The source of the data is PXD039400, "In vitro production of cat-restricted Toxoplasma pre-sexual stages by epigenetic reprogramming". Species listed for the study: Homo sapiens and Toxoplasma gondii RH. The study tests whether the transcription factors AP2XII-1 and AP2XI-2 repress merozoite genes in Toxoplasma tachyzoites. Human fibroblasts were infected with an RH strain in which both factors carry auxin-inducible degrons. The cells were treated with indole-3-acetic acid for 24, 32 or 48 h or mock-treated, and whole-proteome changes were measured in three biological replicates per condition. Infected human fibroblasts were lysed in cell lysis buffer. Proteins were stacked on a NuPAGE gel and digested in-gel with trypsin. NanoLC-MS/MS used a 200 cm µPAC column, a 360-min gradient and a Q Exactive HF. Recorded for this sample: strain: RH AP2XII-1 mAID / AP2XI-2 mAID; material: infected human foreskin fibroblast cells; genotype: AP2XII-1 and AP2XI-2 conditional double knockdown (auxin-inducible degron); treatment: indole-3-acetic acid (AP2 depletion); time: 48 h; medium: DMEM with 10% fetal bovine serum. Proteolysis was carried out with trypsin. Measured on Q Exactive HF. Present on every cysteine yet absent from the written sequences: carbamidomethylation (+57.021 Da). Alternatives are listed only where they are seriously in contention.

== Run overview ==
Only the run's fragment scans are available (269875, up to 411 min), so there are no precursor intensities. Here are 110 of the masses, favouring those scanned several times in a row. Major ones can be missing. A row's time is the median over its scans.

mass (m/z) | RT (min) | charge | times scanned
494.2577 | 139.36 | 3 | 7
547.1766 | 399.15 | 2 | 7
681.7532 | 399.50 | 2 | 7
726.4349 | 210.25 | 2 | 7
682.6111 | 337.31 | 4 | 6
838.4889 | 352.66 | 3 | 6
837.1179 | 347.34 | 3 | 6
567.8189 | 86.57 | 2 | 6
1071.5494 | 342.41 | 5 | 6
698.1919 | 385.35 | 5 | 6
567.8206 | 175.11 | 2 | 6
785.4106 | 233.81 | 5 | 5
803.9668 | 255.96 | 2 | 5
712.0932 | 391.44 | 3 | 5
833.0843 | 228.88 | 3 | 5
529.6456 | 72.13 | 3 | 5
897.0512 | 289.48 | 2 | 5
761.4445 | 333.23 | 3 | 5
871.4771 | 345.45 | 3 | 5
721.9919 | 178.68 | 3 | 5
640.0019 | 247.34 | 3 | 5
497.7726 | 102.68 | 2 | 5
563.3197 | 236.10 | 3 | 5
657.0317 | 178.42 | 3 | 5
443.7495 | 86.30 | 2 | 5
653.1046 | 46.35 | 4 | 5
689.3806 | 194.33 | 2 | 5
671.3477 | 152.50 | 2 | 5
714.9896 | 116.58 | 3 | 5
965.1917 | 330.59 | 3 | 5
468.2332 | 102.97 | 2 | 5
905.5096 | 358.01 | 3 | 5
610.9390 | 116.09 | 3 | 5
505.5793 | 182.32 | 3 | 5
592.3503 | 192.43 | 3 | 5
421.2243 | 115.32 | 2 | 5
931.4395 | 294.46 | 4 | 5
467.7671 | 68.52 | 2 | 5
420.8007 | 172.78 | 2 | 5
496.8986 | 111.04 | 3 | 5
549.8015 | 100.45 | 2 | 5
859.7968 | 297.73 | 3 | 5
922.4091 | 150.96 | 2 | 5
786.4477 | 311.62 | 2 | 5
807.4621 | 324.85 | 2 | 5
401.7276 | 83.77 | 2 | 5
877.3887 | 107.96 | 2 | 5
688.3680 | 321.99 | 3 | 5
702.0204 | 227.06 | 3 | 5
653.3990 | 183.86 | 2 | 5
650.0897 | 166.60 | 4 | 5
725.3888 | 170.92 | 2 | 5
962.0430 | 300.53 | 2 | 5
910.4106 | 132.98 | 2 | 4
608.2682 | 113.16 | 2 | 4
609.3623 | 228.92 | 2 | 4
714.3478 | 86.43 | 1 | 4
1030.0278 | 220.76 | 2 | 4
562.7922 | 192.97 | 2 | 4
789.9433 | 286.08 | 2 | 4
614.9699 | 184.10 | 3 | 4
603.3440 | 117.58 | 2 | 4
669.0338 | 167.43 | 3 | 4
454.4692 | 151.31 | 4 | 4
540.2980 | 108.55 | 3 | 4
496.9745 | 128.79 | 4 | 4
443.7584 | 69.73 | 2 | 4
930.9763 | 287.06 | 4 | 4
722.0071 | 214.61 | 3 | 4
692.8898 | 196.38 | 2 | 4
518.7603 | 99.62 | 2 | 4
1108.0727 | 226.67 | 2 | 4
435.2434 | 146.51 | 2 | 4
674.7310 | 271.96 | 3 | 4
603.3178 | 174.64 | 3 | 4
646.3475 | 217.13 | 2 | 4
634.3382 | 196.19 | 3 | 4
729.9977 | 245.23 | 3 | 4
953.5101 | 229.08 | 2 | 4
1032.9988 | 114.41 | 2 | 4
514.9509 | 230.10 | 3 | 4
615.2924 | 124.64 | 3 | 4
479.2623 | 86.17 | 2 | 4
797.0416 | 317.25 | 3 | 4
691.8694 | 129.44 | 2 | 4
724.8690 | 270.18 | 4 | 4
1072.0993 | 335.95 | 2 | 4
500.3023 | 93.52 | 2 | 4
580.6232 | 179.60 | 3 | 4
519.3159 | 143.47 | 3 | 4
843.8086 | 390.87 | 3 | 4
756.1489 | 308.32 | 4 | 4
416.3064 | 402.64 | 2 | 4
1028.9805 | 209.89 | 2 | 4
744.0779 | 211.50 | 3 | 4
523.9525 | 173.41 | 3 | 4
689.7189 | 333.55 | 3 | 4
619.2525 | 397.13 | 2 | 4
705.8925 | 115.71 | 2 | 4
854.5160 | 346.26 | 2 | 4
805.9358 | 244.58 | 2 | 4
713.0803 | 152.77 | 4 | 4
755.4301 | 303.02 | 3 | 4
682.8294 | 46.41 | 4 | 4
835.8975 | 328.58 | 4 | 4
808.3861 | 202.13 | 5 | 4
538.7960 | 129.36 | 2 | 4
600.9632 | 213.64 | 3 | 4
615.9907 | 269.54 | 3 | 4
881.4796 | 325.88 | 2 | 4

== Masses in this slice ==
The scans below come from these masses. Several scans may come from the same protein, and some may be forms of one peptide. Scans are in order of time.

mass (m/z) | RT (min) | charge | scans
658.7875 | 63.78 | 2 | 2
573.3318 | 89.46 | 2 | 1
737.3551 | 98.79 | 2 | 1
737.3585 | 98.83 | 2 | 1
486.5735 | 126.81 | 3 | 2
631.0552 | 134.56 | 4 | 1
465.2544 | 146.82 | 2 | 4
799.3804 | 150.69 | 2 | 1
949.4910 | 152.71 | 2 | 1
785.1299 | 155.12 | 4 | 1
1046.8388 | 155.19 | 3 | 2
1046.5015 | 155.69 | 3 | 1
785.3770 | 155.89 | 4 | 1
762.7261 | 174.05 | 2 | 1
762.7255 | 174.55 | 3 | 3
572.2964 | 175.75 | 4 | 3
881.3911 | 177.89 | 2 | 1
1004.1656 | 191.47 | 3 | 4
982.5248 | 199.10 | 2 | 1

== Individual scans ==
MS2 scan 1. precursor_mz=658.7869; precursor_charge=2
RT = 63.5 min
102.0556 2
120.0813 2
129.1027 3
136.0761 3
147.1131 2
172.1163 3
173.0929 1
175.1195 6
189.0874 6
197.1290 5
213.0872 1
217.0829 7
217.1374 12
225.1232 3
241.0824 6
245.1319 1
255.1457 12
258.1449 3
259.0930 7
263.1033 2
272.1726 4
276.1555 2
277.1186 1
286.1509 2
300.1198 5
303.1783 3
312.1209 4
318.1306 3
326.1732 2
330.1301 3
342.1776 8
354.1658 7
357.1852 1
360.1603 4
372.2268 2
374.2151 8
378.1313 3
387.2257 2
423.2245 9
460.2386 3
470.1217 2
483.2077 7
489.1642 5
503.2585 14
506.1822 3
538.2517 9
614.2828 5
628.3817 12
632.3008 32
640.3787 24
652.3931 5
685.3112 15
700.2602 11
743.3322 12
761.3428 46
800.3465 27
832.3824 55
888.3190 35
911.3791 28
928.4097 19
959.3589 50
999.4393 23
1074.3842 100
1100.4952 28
Peptide call: SETAQDFDFEK
Probability: 0.99
From: FFD and TFG box motifs protein (BN1205_016880, B9PHG6, Toxoplasma gondii)
Fragment matches: imm E 102.0556 | imm F 120.0813 | y1-H2O 129.1027 | y1 147.1131 | a2 189.0874 | b2 217.0829 | y2-H2O 258.1449 | y2 276.1555 | b3-H2O 300.1198 | b3 318.1306 | internal DFD 378.1313 | y3 423.2245 | y4 538.2517 | y6 800.3465 | y7-NH3 911.3791 | y7 928.4097 | y8 999.4393 | y9 1100.4952

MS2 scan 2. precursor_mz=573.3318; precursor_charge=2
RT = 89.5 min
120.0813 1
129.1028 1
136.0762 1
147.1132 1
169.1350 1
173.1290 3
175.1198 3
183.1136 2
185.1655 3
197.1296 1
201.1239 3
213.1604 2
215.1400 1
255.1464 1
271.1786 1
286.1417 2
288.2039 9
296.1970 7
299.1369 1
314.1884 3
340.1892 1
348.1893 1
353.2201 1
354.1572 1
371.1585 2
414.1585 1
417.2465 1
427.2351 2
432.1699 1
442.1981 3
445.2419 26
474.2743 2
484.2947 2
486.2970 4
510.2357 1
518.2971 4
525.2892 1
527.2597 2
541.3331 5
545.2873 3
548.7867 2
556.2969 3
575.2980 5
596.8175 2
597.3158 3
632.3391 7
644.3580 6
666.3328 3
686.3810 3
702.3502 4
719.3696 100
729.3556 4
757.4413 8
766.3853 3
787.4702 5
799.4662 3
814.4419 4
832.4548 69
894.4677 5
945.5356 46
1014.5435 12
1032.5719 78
Peptide call: ISLISNTEIR
Probability: 0.99
From: FFD and TFG box motifs protein (BN1205_016880, B9PHG6, Toxoplasma gondii)
Fragment matches: a2 173.1290 | y1 175.1198 | b2-H2O 183.1136 | b2 201.1239 | y2-NH3 271.1786 | y2 288.2039 | b3-H2O 296.1970 | y3 417.2465 | y4 518.2971 | y5 632.3391 | y6-NH3 702.3502 | y6 719.3696 | y7-H2O 814.4419 | y7 832.4548 | y8 945.5356 | y9 1032.5719

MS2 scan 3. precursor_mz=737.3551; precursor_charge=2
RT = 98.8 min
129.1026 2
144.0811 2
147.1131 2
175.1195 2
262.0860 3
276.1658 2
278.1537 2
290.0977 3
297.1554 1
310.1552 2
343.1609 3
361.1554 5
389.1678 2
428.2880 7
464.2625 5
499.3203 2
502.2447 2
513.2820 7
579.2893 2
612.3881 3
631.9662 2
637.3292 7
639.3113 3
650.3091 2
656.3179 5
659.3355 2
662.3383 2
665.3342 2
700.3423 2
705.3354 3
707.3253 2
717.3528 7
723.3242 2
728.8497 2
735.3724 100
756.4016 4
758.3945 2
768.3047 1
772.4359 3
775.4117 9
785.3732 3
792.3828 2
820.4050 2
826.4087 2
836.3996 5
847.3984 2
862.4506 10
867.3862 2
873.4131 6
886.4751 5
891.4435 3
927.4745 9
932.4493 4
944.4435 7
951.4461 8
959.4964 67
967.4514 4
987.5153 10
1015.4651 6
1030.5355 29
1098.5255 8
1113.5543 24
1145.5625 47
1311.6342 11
Peptide call: M[+15.9949]NVWGNHDLLMK
Probability: 0.90
From: Cytochrome c oxidase subunit 2 (BN1205_067650, A0A0F7V207, Toxoplasma gondii)
Fragment matches: y1-H2O 129.1026 | y1 147.1131 | b2 262.0860 | y2 278.1537 | b3-CH4SO 297.1554 | b3 361.1554 | y6 756.4016 | y8 927.4745 | y9 1113.5543

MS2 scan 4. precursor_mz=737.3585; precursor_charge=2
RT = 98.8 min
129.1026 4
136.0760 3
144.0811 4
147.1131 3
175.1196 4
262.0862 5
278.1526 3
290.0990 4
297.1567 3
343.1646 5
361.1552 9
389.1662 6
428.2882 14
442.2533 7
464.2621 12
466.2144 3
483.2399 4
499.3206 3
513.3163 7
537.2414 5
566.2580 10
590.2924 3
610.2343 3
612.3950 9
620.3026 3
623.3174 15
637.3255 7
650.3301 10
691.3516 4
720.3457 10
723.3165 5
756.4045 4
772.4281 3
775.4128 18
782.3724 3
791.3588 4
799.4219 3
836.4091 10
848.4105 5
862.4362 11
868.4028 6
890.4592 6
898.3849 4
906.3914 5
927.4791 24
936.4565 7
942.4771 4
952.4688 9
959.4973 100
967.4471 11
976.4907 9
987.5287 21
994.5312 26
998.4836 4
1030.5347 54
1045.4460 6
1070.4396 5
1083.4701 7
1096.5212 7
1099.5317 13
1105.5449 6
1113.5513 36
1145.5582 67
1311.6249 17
The same precursor as scan 3 and at about the same time. The peaks in common include scan 3's b2, b3, y1, y2, y6, y8 and y9.
Peptide call: M[+15.9949]NVWGNHDLLMK
Probability: 0.90
From: Cytochrome c oxidase subunit 2 (BN1205_067650, A0A0F7V207, Toxoplasma gondii)
Fragment matches: y1-H2O 129.1026 | y1 147.1131 | b2 262.0862 | y2 278.1526 | b3-CH4SO 297.1567 | b3 361.1552 | b4-CH4SO 483.2399 | y6 756.4045 | b7-CH4SO 791.3588 | b8-CH4SO 906.3914 | y8 927.4791 | b9 1083.4701 | y9-NH3 1096.5212 | y9 1113.5513

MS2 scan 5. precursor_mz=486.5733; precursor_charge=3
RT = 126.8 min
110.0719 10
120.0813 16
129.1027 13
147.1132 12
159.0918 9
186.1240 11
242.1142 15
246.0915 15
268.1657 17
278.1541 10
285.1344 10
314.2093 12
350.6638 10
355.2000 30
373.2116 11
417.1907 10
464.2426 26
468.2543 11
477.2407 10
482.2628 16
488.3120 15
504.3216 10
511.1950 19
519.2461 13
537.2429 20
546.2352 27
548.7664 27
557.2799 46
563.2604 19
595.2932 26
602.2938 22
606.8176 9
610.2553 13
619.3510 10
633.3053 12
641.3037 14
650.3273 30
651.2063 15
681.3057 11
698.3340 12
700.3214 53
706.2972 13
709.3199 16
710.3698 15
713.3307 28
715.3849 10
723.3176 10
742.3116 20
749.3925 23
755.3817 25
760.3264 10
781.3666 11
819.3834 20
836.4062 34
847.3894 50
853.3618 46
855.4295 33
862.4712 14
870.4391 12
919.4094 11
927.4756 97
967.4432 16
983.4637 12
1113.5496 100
Compared with scan 3, this peptide measures about 16.00 Da lighter. The peaks in common include scan 3's y1, y2, y8 and y9. Shifted by that mass: that scan's b2 to 246.0915.
Peptide call: MNVWGNHDLLMK
Probability: 0.99
From: Cytochrome c oxidase subunit 2 (BN1205_067650, A0A0F7V207, Toxoplasma gondii)
Fragment matches: imm H 110.0719 | y1-H2O 129.1027 | y1 147.1132 | imm W 159.0918 | b2 246.0915 | y2 278.1541 | y8++ 464.2426 | y4 504.3216 | y9-NH3++ 548.7664 | y9++ 557.2799 | y10++ 606.8176 | y5 619.3510 | y8 927.4756 | y9 1113.5496

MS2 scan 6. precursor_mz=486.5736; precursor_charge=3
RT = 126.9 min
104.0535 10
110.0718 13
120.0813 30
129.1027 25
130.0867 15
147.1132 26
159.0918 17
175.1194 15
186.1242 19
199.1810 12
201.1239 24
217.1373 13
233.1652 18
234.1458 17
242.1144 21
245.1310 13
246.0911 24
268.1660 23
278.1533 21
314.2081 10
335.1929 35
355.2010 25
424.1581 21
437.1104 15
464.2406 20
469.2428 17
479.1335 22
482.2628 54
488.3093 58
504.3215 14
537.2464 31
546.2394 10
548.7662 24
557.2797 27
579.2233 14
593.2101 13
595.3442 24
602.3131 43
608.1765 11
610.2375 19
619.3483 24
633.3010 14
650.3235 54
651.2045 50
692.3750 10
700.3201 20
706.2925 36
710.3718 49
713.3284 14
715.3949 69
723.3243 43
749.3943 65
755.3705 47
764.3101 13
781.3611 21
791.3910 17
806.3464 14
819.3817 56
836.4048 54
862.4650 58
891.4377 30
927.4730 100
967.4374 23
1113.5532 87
The same precursor as scan 5 and at about the same time. Recurring here: scan 5's y1, y2, y4, y5, y8, y8++, y9 and y9++.
Peptide call: MNVWGNHDLLMK
Probability: 0.99
From: Cytochrome c oxidase subunit 2 (BN1205_067650, A0A0F7V207, Toxoplasma gondii)
Fragment matches: imm M 104.0535 | imm H 110.0718 | y1-H2O 129.1027 | y1-NH3 130.0867 | y1 147.1132 | imm W 159.0918 | b2 246.0911 | y2 278.1533 | internal GNHD 424.1581 | y8++ 464.2406 | y4 504.3215 | y9-NH3++ 548.7662 | y9++ 557.2797 | y5 619.3483 | y8 927.4730 | y9 1113.5532

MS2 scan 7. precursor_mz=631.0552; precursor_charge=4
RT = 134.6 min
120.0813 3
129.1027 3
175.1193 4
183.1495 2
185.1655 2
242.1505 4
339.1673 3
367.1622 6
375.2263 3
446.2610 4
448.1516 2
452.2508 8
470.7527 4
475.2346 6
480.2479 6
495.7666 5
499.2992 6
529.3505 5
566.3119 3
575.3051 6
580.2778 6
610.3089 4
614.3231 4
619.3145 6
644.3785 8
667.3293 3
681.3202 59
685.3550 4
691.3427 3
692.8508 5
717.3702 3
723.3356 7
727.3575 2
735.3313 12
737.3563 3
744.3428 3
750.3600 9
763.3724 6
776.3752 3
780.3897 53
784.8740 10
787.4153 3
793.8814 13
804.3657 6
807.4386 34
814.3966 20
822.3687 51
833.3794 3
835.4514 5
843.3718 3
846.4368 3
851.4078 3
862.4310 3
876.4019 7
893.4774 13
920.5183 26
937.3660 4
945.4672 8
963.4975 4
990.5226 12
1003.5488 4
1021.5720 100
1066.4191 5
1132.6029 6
Peptide call: KKPYDKNESFFDSISCEALDK
Probability: 0.99
From: FFD and TFG box motifs protein (BN1205_016880, B9PHG6, Toxoplasma gondii)
Fragment matches: imm F 120.0813 | b2++ 129.1027 | y3 375.2263 | y4 446.2610 | internal SCEA 448.1516 | b4-H2O 499.2992 | y5 575.3051 | b10-H2O++ 610.3089 | b5-H2O 614.3231 | b10++ 619.3145 | b11++ 692.8508 | y6 735.3313 | b12++ 750.3600 | b13-H2O++ 784.8740 | b13++ 793.8814 | y7-H2O 804.3657 | y7 822.3687

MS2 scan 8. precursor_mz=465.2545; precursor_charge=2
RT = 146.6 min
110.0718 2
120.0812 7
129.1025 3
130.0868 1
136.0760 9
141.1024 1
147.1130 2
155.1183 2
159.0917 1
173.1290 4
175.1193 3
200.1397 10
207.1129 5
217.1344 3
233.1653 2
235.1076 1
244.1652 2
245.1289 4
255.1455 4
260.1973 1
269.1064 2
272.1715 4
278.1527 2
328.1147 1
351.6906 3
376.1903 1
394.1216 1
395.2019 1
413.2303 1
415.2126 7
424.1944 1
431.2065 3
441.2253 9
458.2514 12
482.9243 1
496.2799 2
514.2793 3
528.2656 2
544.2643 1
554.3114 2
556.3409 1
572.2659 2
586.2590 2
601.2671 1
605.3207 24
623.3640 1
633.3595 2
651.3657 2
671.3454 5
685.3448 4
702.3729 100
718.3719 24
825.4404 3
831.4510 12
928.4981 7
Peptide call: NIPFWPR
Probability: 0.99
From: Cytochrome c oxidase subunit 2 (BN1205_067650, A0A0F7V207, Toxoplasma gondii)
Fragment matches: imm F 120.0812 | imm W 159.0917 | y1 175.1193 | a2 200.1397 | internal PF-CO 217.1344 | internal PF 245.1289 | y2-NH3 255.1455 | y2 272.1715 | y5++ 351.6906 | internal PFW 431.2065 | y3-NH3 441.2253 | y3 458.2514 | y4 605.3207 | y5-NH3 685.3448 | y5 702.3729
Further peaks fit a co-eluting peptide: AYDDPLGFVHMK, 3+, precursor 464.89. Ions: y1 147.1130 | b2 235.1076 | y2 278.1527 | y3 415.2126 | y4 514.2793 | y6 718.3719 | y7 831.4510

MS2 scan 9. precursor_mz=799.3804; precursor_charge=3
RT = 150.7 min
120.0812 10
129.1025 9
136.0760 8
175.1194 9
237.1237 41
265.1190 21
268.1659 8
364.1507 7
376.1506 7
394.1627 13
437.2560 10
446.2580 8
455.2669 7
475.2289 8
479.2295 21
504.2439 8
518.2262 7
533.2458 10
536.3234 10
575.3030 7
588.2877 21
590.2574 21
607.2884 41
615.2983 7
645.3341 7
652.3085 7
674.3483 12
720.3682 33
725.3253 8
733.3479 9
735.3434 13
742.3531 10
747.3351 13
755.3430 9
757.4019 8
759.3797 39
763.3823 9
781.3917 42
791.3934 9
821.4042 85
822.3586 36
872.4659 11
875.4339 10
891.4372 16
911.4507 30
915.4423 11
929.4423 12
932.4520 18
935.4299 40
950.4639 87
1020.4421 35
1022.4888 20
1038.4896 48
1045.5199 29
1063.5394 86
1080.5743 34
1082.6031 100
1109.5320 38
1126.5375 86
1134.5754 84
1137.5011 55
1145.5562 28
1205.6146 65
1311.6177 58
Peptide call: KPYDKNESFFDSISCEALDK as its M+3 isotope
Probability: 0.90
From: FFD and TFG box motifs protein (BN1205_016880, B9PHG6, Toxoplasma gondii)
Fragment matches: imm F 120.0812 | y1-H2O 129.1025 | imm Y 136.0760 | y4 446.2580 | b4 504.2439 | y5 575.3030 | y6 735.3434 | y7 822.3586 | b7 875.4339 | y9 1022.4888 | b9 1109.5320 | y10 1137.5011

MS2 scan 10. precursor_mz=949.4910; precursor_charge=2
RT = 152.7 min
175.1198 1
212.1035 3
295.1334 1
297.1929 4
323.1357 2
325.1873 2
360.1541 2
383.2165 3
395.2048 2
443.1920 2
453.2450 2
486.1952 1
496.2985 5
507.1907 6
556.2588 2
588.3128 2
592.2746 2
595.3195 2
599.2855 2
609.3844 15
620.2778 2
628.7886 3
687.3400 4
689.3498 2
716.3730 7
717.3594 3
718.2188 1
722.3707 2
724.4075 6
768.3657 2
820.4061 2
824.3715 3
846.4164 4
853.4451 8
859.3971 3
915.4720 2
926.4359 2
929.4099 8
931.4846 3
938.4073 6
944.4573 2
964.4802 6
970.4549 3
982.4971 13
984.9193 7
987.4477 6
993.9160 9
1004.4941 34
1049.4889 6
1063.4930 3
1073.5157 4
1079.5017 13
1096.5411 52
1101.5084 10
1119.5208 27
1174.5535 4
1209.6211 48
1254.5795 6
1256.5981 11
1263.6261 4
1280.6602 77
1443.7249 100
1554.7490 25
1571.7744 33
Peptide call: GPGLQYALNEEDILHAR as its M+2 isotope
Probability: 0.99
From: FFD and TFG box motifs protein (BN1205_016880, B9PHG6, Toxoplasma gondii)
Fragment matches: y1 175.1198 | b3 212.1035 | a4 297.1929 | b4 325.1873 | y3 383.2165 | b5 453.2450 | y4 496.2985 | b6-NH3 599.2855 | y5 609.3844 | b7 687.3400 | y12++ 722.3707 | y6 724.4075 | y7 853.4451 | y8-H2O 964.4802 | y8 982.4971 | y9-NH3 1079.5017 | y9 1096.5411 | y10 1209.6211 | y11-NH3 1263.6261 | y11 1280.6602 | y12 1443.7249 | y13-NH3 1554.7490 | y13 1571.7744

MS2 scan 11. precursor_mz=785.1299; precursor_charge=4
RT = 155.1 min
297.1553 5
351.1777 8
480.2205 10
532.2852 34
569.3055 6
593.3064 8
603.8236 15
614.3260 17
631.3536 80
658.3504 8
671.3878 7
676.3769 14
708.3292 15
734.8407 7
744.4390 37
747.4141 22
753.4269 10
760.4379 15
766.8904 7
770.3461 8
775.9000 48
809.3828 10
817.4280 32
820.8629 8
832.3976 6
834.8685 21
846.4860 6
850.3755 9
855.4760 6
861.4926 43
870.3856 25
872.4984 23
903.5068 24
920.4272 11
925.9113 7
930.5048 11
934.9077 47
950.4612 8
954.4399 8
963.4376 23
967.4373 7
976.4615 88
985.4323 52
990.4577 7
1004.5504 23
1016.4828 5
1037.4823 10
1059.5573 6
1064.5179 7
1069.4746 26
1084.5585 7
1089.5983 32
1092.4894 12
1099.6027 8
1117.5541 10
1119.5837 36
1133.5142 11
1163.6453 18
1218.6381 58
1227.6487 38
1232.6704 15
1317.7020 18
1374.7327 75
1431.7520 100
Peptide call: DLTTAETFHWEHAEAETPAQQIVSVNGR
Probability: 0.90
From: Cytochrome c oxidase subunit 2 (BN1205_067650, A0A0F7V207, Toxoplasma gondii)
Fragment matches: internal PAQ 297.1553 | y5 532.2852 | y6-NH3 614.3260 | y6 631.3536 | b12++ 734.8407 | y7 744.4390 | b13++ 770.3461 | b14++ 834.8685 | y8-NH3 855.4760 | b15++ 870.3856 | y8 872.4984 | b16-H2O++ 925.9113 | b16++ 934.9077 | b17++ 985.4323 | b9 1016.4828 | b19++ 1069.4746 | b20++ 1133.5142

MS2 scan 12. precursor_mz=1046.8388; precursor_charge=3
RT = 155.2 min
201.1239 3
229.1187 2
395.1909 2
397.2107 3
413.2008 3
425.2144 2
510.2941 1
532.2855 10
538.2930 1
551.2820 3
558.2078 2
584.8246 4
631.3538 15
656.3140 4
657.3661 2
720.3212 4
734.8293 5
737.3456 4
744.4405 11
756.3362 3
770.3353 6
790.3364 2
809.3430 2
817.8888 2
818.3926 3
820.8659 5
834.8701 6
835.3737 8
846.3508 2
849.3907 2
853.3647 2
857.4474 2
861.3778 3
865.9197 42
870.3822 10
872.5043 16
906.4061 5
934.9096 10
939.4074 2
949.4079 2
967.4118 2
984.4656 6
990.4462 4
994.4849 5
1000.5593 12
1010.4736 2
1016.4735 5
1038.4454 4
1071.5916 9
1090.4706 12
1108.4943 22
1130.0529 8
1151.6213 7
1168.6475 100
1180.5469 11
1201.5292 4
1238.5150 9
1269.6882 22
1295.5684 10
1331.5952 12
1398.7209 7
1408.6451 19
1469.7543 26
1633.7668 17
Peptide call: DLTTAETFHWEHAEAETPAQQIVSVNGR as its M+1 isotope
Probability: 0.99
From: Cytochrome c oxidase subunit 2 (BN1205_067650, A0A0F7V207, Toxoplasma gondii)
Fragment matches: a2 201.1239 | b2 229.1187 | b4-H2O 413.2008 | internal PAQQ 425.2144 | y5 532.2855 | y11++ 584.8246 | y6 631.3538 | b12++ 734.8293 | y7 744.4405 | b14++ 834.8701 | b14++ M+1 835.3737 | b15-H2O++ 861.3778 | b15++ 870.3822 | y8 872.5043 | b16++ 934.9096 | y9 1000.5593 | b9 1016.4735 | y10 1071.5916 | y20++ 1130.0529 | y11-NH3 1151.6213 | y11 1168.6475 | y12 1269.6882 | b11 1331.5952 | y13 1398.7209 | y14 1469.7543

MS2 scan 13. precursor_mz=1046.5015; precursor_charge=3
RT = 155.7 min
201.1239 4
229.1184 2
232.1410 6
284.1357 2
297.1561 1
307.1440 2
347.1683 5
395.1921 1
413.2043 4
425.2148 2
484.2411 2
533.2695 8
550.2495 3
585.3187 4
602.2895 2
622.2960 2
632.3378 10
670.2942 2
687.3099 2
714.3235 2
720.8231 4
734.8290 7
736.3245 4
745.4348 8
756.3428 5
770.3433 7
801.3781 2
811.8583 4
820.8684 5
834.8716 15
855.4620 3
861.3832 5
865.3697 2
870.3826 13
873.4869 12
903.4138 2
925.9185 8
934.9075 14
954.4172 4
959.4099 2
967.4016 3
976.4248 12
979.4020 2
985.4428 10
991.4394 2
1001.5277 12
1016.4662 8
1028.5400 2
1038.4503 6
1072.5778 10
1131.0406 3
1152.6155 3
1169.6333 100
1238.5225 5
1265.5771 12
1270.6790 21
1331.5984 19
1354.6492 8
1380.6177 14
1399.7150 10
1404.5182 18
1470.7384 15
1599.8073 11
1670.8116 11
The same neutral mass as scan 11, at another charge. The peaks in common include that scan's b9, b12++, b13++, b14++, b15++, b16++ and b17++.
Peptide call: DLTTAETFHWEHAEAETPAQQIVSVNGR
Probability: 0.90
From: Cytochrome c oxidase subunit 2 (BN1205_067650, A0A0F7V207, Toxoplasma gondii)
Fragment matches: a2 201.1239 | b2 229.1184 | y2 232.1410 | internal PAQ 297.1561 | b4-H2O 413.2043 | internal PAQQ 425.2148 | b5-H2O 484.2411 | b7-H2O 714.3235 | b12++ 734.8290 | b13++ 770.3433 | b14++ 834.8716 | y8-NH3 855.4620 | b8-H2O 861.3832 | b15++ 870.3826 | b16-H2O++ 925.9185 | b16++ 934.9075 | b17-H2O++ 976.4248 | b17++ 985.4428 | b9 1016.4662 | b11 1331.5984

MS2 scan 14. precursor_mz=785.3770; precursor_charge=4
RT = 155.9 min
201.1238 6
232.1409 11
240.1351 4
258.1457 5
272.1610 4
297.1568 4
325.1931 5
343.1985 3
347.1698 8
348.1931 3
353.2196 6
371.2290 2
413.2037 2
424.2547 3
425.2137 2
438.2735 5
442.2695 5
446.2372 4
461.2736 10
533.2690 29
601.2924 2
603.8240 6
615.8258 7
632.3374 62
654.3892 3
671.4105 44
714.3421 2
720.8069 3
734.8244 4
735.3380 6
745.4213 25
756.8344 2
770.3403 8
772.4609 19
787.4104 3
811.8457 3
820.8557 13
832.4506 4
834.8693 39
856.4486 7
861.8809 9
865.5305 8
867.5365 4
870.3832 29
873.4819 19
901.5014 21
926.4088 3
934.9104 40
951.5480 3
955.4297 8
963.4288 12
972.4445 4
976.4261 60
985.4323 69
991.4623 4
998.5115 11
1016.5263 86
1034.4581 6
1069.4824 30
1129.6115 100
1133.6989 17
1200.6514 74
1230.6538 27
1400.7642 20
Relative to scan 11, this peptide measures about 0.99 Da heavier. Recurring here: scan 11's b12++, b14++, b15++, b16++, b17++ and b19++. Shifted by that mass: that scan's y5 to 533.2690, y6 to 632.3374, y7 to 745.4213, y8 to 873.4819.
Peptide call: DLTTAETFHWEHAEAETPAQQIVSVN[+0.9840]GR
Probability: 0.98
From: Cytochrome c oxidase subunit 2 (BN1205_067650, A0A0F7V207, Toxoplasma gondii)
Fragment matches: a2 201.1238 | y2 232.1409 | internal PAQ 297.1568 | y3 347.1698 | b4-H2O 413.2037 | internal PAQQ 425.2137 | y4 446.2372 | y5 533.2690 | y6 632.3374 | b12++ 734.8244 | y7 745.4213 | b14++ 834.8693 | y8-NH3 856.4486 | b15++ 870.3832 | y8 873.4819 | b16++ 934.9104 | b17-H2O++ 976.4261 | b17++ 985.4323 | b19++ 1069.4824

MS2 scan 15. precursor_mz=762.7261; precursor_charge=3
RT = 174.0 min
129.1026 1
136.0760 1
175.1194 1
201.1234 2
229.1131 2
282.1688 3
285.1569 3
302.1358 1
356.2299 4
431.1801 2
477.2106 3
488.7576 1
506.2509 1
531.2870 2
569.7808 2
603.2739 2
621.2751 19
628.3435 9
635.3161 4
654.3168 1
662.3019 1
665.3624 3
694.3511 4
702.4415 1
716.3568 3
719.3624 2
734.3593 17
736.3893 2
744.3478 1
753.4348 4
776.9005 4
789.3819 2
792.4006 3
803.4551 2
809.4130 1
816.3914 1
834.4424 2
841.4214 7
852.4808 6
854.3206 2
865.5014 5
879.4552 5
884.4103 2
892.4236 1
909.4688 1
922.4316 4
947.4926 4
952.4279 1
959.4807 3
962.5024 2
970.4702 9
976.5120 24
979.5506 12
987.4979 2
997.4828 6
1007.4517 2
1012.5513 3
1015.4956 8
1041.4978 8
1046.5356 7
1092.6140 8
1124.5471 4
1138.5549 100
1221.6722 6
Peptide call: RHPDDIPPSPQVYDYIVFK
Probability: 0.90
From: FFD and TFG box motifs protein (BN1205_016880, B9PHG6, Toxoplasma gondii)
Fragment matches: y1-H2O 129.1026 | imm Y 136.0760 | b5-H2O++ 302.1358 | b4 506.2509 | b5-H2O 603.2739 | b5 621.2751 | b6-H2O 716.3568 | y12-H2O++ 719.3624 | b6 734.3593 | y13++ 776.9005 | y7 947.4926 | a9 987.4979 | b9-H2O 997.4828 | b9 1015.4956 | y8 1046.5356
Further peaks fit a co-eluting peptide: SDVEINYSLIEIK, 2+, precursor 761.91. Ions: b4 431.1801 | y6 702.4415 | y7 865.5014 | y8 979.5506 | y10 1221.6722

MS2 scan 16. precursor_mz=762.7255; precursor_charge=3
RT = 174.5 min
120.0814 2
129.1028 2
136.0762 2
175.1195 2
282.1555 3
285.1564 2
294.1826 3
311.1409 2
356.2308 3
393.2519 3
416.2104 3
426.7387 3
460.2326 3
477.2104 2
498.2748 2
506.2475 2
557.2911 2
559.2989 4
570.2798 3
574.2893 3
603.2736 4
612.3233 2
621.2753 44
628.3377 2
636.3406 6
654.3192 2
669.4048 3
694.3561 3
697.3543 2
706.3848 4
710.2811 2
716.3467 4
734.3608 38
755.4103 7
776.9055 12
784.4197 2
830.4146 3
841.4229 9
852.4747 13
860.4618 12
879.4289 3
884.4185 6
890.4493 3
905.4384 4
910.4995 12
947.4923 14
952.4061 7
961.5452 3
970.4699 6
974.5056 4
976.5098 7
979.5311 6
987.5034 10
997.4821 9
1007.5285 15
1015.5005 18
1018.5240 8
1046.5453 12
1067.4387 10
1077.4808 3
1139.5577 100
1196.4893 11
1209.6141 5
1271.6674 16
Same precursor as scan 15. The peaks in common include that scan's b4, b5, b6, b9, y7, y8 and y13++.
Peptide call: RHPDDIPPSPQVYDYIVFK
Probability: 0.99
From: FFD and TFG box motifs protein (BN1205_016880, B9PHG6, Toxoplasma gondii)
Fragment matches: imm F 120.0814 | y1-H2O 129.1028 | imm Y 136.0762 | y2 294.1826 | b5++ 311.1409 | y3 393.2519 | b7++ 416.2104 | b4 506.2475 | b5-H2O 603.2736 | b5 621.2753 | y10++ 636.3406 | y5 669.4048 | b6-H2O 716.3467 | b6 734.3608 | y13++ 776.9055 | y6 784.4197 | y7 947.4923 | a9 987.5034 | b9-H2O 997.4821 | b9 1015.5005 | y8 1046.5453 | y10 1271.6674

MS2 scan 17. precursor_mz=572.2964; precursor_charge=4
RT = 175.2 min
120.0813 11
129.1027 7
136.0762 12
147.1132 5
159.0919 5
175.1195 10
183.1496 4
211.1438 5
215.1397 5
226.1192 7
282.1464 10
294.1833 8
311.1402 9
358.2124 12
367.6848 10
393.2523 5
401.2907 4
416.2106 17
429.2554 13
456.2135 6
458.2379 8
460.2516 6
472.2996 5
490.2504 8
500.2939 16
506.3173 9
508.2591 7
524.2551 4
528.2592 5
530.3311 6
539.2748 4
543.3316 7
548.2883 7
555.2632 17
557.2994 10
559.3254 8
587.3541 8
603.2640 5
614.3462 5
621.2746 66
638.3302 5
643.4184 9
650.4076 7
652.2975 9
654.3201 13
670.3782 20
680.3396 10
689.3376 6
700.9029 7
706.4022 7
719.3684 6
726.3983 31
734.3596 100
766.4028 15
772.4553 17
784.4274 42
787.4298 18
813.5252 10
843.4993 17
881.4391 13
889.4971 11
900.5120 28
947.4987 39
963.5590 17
The same neutral mass as scan 15, in a different charge state. Shared peaks include scan 15's b5, b6 and y7.
Peptide call: RHPDDIPPSPQVYDYIVFK
Probability: 0.99
From: FFD and TFG box motifs protein (BN1205_016880, B9PHG6, Toxoplasma gondii)
Fragment matches: imm F 120.0813 | y1-H2O 129.1027 | imm Y 136.0762 | y1 147.1132 | internal IP-CO 183.1496 | internal IP 211.1438 | internal PQ 226.1192 | internal PPS 282.1464 | y2 294.1833 | b5++ 311.1402 | b6++ 367.6848 | y3 393.2523 | b7++ 416.2106 | b9++ 508.2591 | b5-H2O 603.2640 | b5 621.2746 | y12-H2O++ 719.3684 | b6 734.3596 | y6 784.4274 | y7 947.4987

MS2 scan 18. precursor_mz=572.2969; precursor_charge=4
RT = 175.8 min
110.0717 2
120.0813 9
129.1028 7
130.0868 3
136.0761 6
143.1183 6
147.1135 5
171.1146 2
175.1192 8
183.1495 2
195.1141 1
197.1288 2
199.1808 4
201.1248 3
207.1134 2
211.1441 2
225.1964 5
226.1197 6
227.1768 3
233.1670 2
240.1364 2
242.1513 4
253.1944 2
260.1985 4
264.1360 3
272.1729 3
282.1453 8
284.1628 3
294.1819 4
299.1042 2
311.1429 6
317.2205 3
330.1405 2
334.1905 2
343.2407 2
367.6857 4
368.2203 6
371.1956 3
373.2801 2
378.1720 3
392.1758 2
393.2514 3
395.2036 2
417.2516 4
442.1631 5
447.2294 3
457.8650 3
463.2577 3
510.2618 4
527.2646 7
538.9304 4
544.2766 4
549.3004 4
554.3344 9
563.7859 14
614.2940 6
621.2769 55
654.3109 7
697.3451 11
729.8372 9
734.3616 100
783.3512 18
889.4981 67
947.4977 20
The same precursor as scan 17. The peaks in common include scan 17's b5, b5++, b6, b6++, y1, y2, y3 and y7.
Peptide call: RHPDDIPPSPQVYDYIVFK
Probability: 0.90
From: FFD and TFG box motifs protein (BN1205_016880, B9PHG6, Toxoplasma gondii)
Fragment matches: imm H 110.0717 | imm F 120.0813 | y1-H2O 129.1028 | y1-NH3 130.0868 | imm Y 136.0761 | y1 147.1135 | internal IP-CO 183.1495 | internal PP 195.1141 | y3++ 197.1288 | internal IP 211.1441 | internal PQ 226.1197 | internal PPS-H2O 264.1360 | internal PPS 282.1453 | y2 294.1819 | b5++ 311.1429 | b6++ 367.6857 | y3 393.2514 | internal YDY 442.1631 | b12+++ 447.2294 | b5 621.2769 | b6 734.3616 | y7 947.4977

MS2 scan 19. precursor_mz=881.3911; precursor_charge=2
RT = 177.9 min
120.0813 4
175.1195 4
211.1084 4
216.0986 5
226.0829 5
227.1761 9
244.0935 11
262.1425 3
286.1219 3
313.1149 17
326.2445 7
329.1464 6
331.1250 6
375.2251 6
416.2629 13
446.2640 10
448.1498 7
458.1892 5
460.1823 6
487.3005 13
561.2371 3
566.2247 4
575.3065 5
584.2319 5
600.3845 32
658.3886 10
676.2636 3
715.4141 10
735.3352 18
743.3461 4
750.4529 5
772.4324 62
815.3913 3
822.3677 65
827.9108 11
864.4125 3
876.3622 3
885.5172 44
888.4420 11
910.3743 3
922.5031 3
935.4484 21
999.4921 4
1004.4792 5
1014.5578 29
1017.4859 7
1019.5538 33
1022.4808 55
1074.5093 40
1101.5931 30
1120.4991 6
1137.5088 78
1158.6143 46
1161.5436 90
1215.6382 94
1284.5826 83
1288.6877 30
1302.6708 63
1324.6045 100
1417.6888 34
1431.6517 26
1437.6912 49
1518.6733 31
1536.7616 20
Relative to scan 7, this peptide measures about 759.42 Da lighter. Shared peaks include that scan's y3, y4, y5, y6 and y7.
Peptide call: NESFFDSISCEALDK
Probability: 0.99
From: FFD and TFG box motifs protein (BN1205_016880, B9PHG6, Toxoplasma gondii)
Fragment matches: imm F 120.0813 | a2 216.0986 | b2-H2O 226.0829 | b2 244.0935 | y2 262.1425 | b3-H2O 313.1149 | b3 331.1250 | y3 375.2251 | y4 446.2640 | internal SCEA 448.1498 | b4-H2O 460.1823 | y5 575.3065 | y6 735.3352 | y7 822.3677 | y8 935.4484 | y9-H2O 1004.4792 | y9 1022.4808 | y10-NH3 1120.4991 | y10 1137.5088 | y11 1284.5826 | y12 1431.6517 | y13 1518.6733

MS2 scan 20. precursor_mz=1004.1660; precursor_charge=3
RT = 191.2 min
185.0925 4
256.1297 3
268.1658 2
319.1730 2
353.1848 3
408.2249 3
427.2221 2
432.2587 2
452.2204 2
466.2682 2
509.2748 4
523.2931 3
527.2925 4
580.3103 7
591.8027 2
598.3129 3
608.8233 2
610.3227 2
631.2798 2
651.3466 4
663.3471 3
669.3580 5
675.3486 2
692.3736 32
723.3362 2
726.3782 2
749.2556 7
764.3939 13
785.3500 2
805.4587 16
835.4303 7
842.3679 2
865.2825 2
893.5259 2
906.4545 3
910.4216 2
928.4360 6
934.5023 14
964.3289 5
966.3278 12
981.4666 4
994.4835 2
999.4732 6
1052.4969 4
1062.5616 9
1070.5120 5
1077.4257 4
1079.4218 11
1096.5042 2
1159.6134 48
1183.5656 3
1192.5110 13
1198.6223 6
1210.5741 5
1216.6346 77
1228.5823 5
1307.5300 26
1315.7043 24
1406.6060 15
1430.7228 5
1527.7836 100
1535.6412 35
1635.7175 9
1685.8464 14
Peptide call: [+42.0106]-AAAPLGSATAAGSDAAGTPDVGPGAELPYLGSR
Probability: 0.99
From: FFD and TFG box motifs protein (BN1205_016880, B9PHG6, Toxoplasma gondii)
Fragment matches: b2 185.0925 | b3 256.1297 | internal PLG 268.1658 | y3 319.1730 | b4 353.1848 | y4 432.2587 | b5 466.2682 | b6 523.2931 | y11++ 580.3103 | y12++ 608.8233 | b7 610.3227 | b8-H2O 663.3471 | y6-NH3 675.3486 | y6 692.3736 | y15++ 764.3939 | y7 805.4587 | b10-H2O 835.4303 | y8 934.5023 | y10 1062.5616 | y23-H2O++ 1070.5120 | y11 1159.6134 | b14 1183.5656 | y12-H2O 1198.6223 | y12 1216.6346 | y13 1315.7043 | y14 1430.7228 | y15 1527.7836 | y17 1685.8464

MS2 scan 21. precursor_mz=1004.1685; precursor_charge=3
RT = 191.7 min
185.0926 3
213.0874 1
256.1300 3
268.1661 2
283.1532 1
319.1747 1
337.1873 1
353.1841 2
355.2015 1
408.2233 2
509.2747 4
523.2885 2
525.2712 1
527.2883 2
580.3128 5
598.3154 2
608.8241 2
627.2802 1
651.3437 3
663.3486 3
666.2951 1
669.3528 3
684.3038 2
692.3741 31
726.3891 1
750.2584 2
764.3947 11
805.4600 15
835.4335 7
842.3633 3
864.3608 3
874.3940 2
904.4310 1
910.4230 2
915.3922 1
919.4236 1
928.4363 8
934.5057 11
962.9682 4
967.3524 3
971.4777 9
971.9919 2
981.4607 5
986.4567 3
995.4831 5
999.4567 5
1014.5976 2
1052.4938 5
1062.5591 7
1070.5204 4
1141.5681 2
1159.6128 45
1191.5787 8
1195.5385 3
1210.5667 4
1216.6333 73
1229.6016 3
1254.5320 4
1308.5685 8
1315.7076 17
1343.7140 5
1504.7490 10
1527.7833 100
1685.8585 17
Same precursor as scan 20. The peaks in common include scan 20's y11, y11++, y12, y12++, y13, y15, y15++ and y17.
Peptide call: [+42.0106]-AAAPLGSATAAGSDAAGTPDVGPGAELPYLGSR
Probability: 0.90
From: FFD and TFG box motifs protein (BN1205_016880, B9PHG6, Toxoplasma gondii)
Fragment matches: b2 185.0926 | internal PD 213.0874 | b3 256.1300 | internal PLG 268.1661 | y3 319.1747 | b4 353.1841 | internal PLGS 355.2015 | b6 523.2885 | internal PLGSAT 527.2883 | y11++ 580.3128 | y12++ 608.8241 | b8-H2O 663.3486 | y6 692.3741 | y15++ 764.3947 | y7 805.4600 | b10-H2O 835.4335 | y8 934.5057 | y20-H2O++ 962.9682 | y20++ 971.9919 | y10 1062.5591 | y23-H2O++ 1070.5204 | y11 1159.6128 | y12 1216.6333 | y13 1315.7076 | y15 1527.7833 | y17 1685.8585

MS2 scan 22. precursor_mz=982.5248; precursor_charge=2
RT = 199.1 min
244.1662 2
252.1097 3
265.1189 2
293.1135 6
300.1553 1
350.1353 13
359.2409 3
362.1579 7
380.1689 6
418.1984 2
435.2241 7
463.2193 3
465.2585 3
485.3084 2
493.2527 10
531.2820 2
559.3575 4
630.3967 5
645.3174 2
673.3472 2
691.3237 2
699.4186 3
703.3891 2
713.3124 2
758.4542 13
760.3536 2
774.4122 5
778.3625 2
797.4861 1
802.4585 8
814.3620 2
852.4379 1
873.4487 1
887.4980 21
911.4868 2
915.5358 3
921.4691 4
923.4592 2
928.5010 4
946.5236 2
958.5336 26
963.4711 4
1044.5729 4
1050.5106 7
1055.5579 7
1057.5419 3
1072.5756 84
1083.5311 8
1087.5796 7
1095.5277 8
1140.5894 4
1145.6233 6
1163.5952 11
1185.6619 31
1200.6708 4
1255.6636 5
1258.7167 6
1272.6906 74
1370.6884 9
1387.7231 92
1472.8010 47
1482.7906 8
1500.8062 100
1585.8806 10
Peptide call: YEGILDSINAEQATVALR as its M+1 isotope
Probability: 0.90
From: FFD and TFG box motifs protein (BN1205_016880, B9PHG6, Toxoplasma gondii)
Fragment matches: a2 265.1189 | b2 293.1135 | internal EGI 300.1553 | b3 350.1353 | y3 359.2409 | a4 435.2241 | b4 463.2193 | y5 559.3575 | y6 630.3967 | y7 758.4542 | b7-H2O 760.3536 | b7 778.3625 | y8 887.4980 | y9 958.5336 | y10-NH3 1055.5579 | y10 1072.5756 | y11 1185.6619 | y12-NH3 1255.6636 | y12 1272.6906 | y13-NH3 1370.6884 | y13 1387.7231 | y14-H2O 1482.7906 | y14 1500.8062

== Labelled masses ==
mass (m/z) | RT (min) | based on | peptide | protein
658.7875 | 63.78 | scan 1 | SETAQDFDFEK | FFD and TFG box motifs protein (B9PHG6)
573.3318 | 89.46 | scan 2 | ISLISNTEIR | FFD and TFG box motifs protein (B9PHG6)
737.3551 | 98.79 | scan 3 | M[+15.9949]NVWGNHDLLMK | Cytochrome c oxidase subunit 2 (A0A0F7V207)
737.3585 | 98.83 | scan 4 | M[+15.9949]NVWGNHDLLMK | Cytochrome c oxidase subunit 2 (A0A0F7V207)
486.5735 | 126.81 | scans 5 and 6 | MNVWGNHDLLMK | Cytochrome c oxidase subunit 2 (A0A0F7V207)
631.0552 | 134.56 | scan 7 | KKPYDKNESFFDSISCEALDK | FFD and TFG box motifs protein (B9PHG6)
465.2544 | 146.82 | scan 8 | NIPFWPR | Cytochrome c oxidase subunit 2 (A0A0F7V207)
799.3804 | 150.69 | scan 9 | KPYDKNESFFDSISCEALDK as its M+3 isotope | FFD and TFG box motifs protein (B9PHG6)
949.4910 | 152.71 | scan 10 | GPGLQYALNEEDILHAR as its M+2 isotope | FFD and TFG box motifs protein (B9PHG6)
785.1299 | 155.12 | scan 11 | DLTTAETFHWEHAEAETPAQQIVSVNGR | Cytochrome c oxidase subunit 2 (A0A0F7V207)
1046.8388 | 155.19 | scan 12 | DLTTAETFHWEHAEAETPAQQIVSVNGR as its M+1 isotope | Cytochrome c oxidase subunit 2 (A0A0F7V207)
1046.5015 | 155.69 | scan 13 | DLTTAETFHWEHAEAETPAQQIVSVNGR | Cytochrome c oxidase subunit 2 (A0A0F7V207)
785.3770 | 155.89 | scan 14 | DLTTAETFHWEHAEAETPAQQIVSVN[+0.9840]GR | Cytochrome c oxidase subunit 2 (A0A0F7V207)
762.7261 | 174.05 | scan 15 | RHPDDIPPSPQVYDYIVFK | FFD and TFG box motifs protein (B9PHG6)
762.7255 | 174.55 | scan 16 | RHPDDIPPSPQVYDYIVFK | FFD and TFG box motifs protein (B9PHG6)
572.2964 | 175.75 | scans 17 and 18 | RHPDDIPPSPQVYDYIVFK | FFD and TFG box motifs protein (B9PHG6)
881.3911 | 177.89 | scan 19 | NESFFDSISCEALDK | FFD and TFG box motifs protein (B9PHG6)
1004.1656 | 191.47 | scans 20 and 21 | [+42.0106]-AAAPLGSATAAGSDAAGTPDVGPGAELPYLGSR | FFD and TFG box motifs protein (B9PHG6)
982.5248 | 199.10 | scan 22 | YEGILDSINAEQATVALR as its M+1 isotope | FFD and TFG box motifs protein (B9PHG6)

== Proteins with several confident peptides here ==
- Scans 1, 2, 7, 9, 10, 15, 16, 17, 18, 19, 20, 21 and 22: 9 peptides of FFD and TFG box motifs protein (BN1205_016880, B9PHG6, Toxoplasma gondii). These scans cover residues 2-62, 73-91, 262-278, 363-373 and 408-428 of its 492 residues.
- Scans 3, 4, 5, 6, 8, 11, 12, 13 and 14: 3 peptides of Cytochrome c oxidase subunit 2 (BN1205_067650, A0A0F7V207, Toxoplasma gondii). These scans cover residues 173-200, 221-227 and 230-241 of its 299 residues.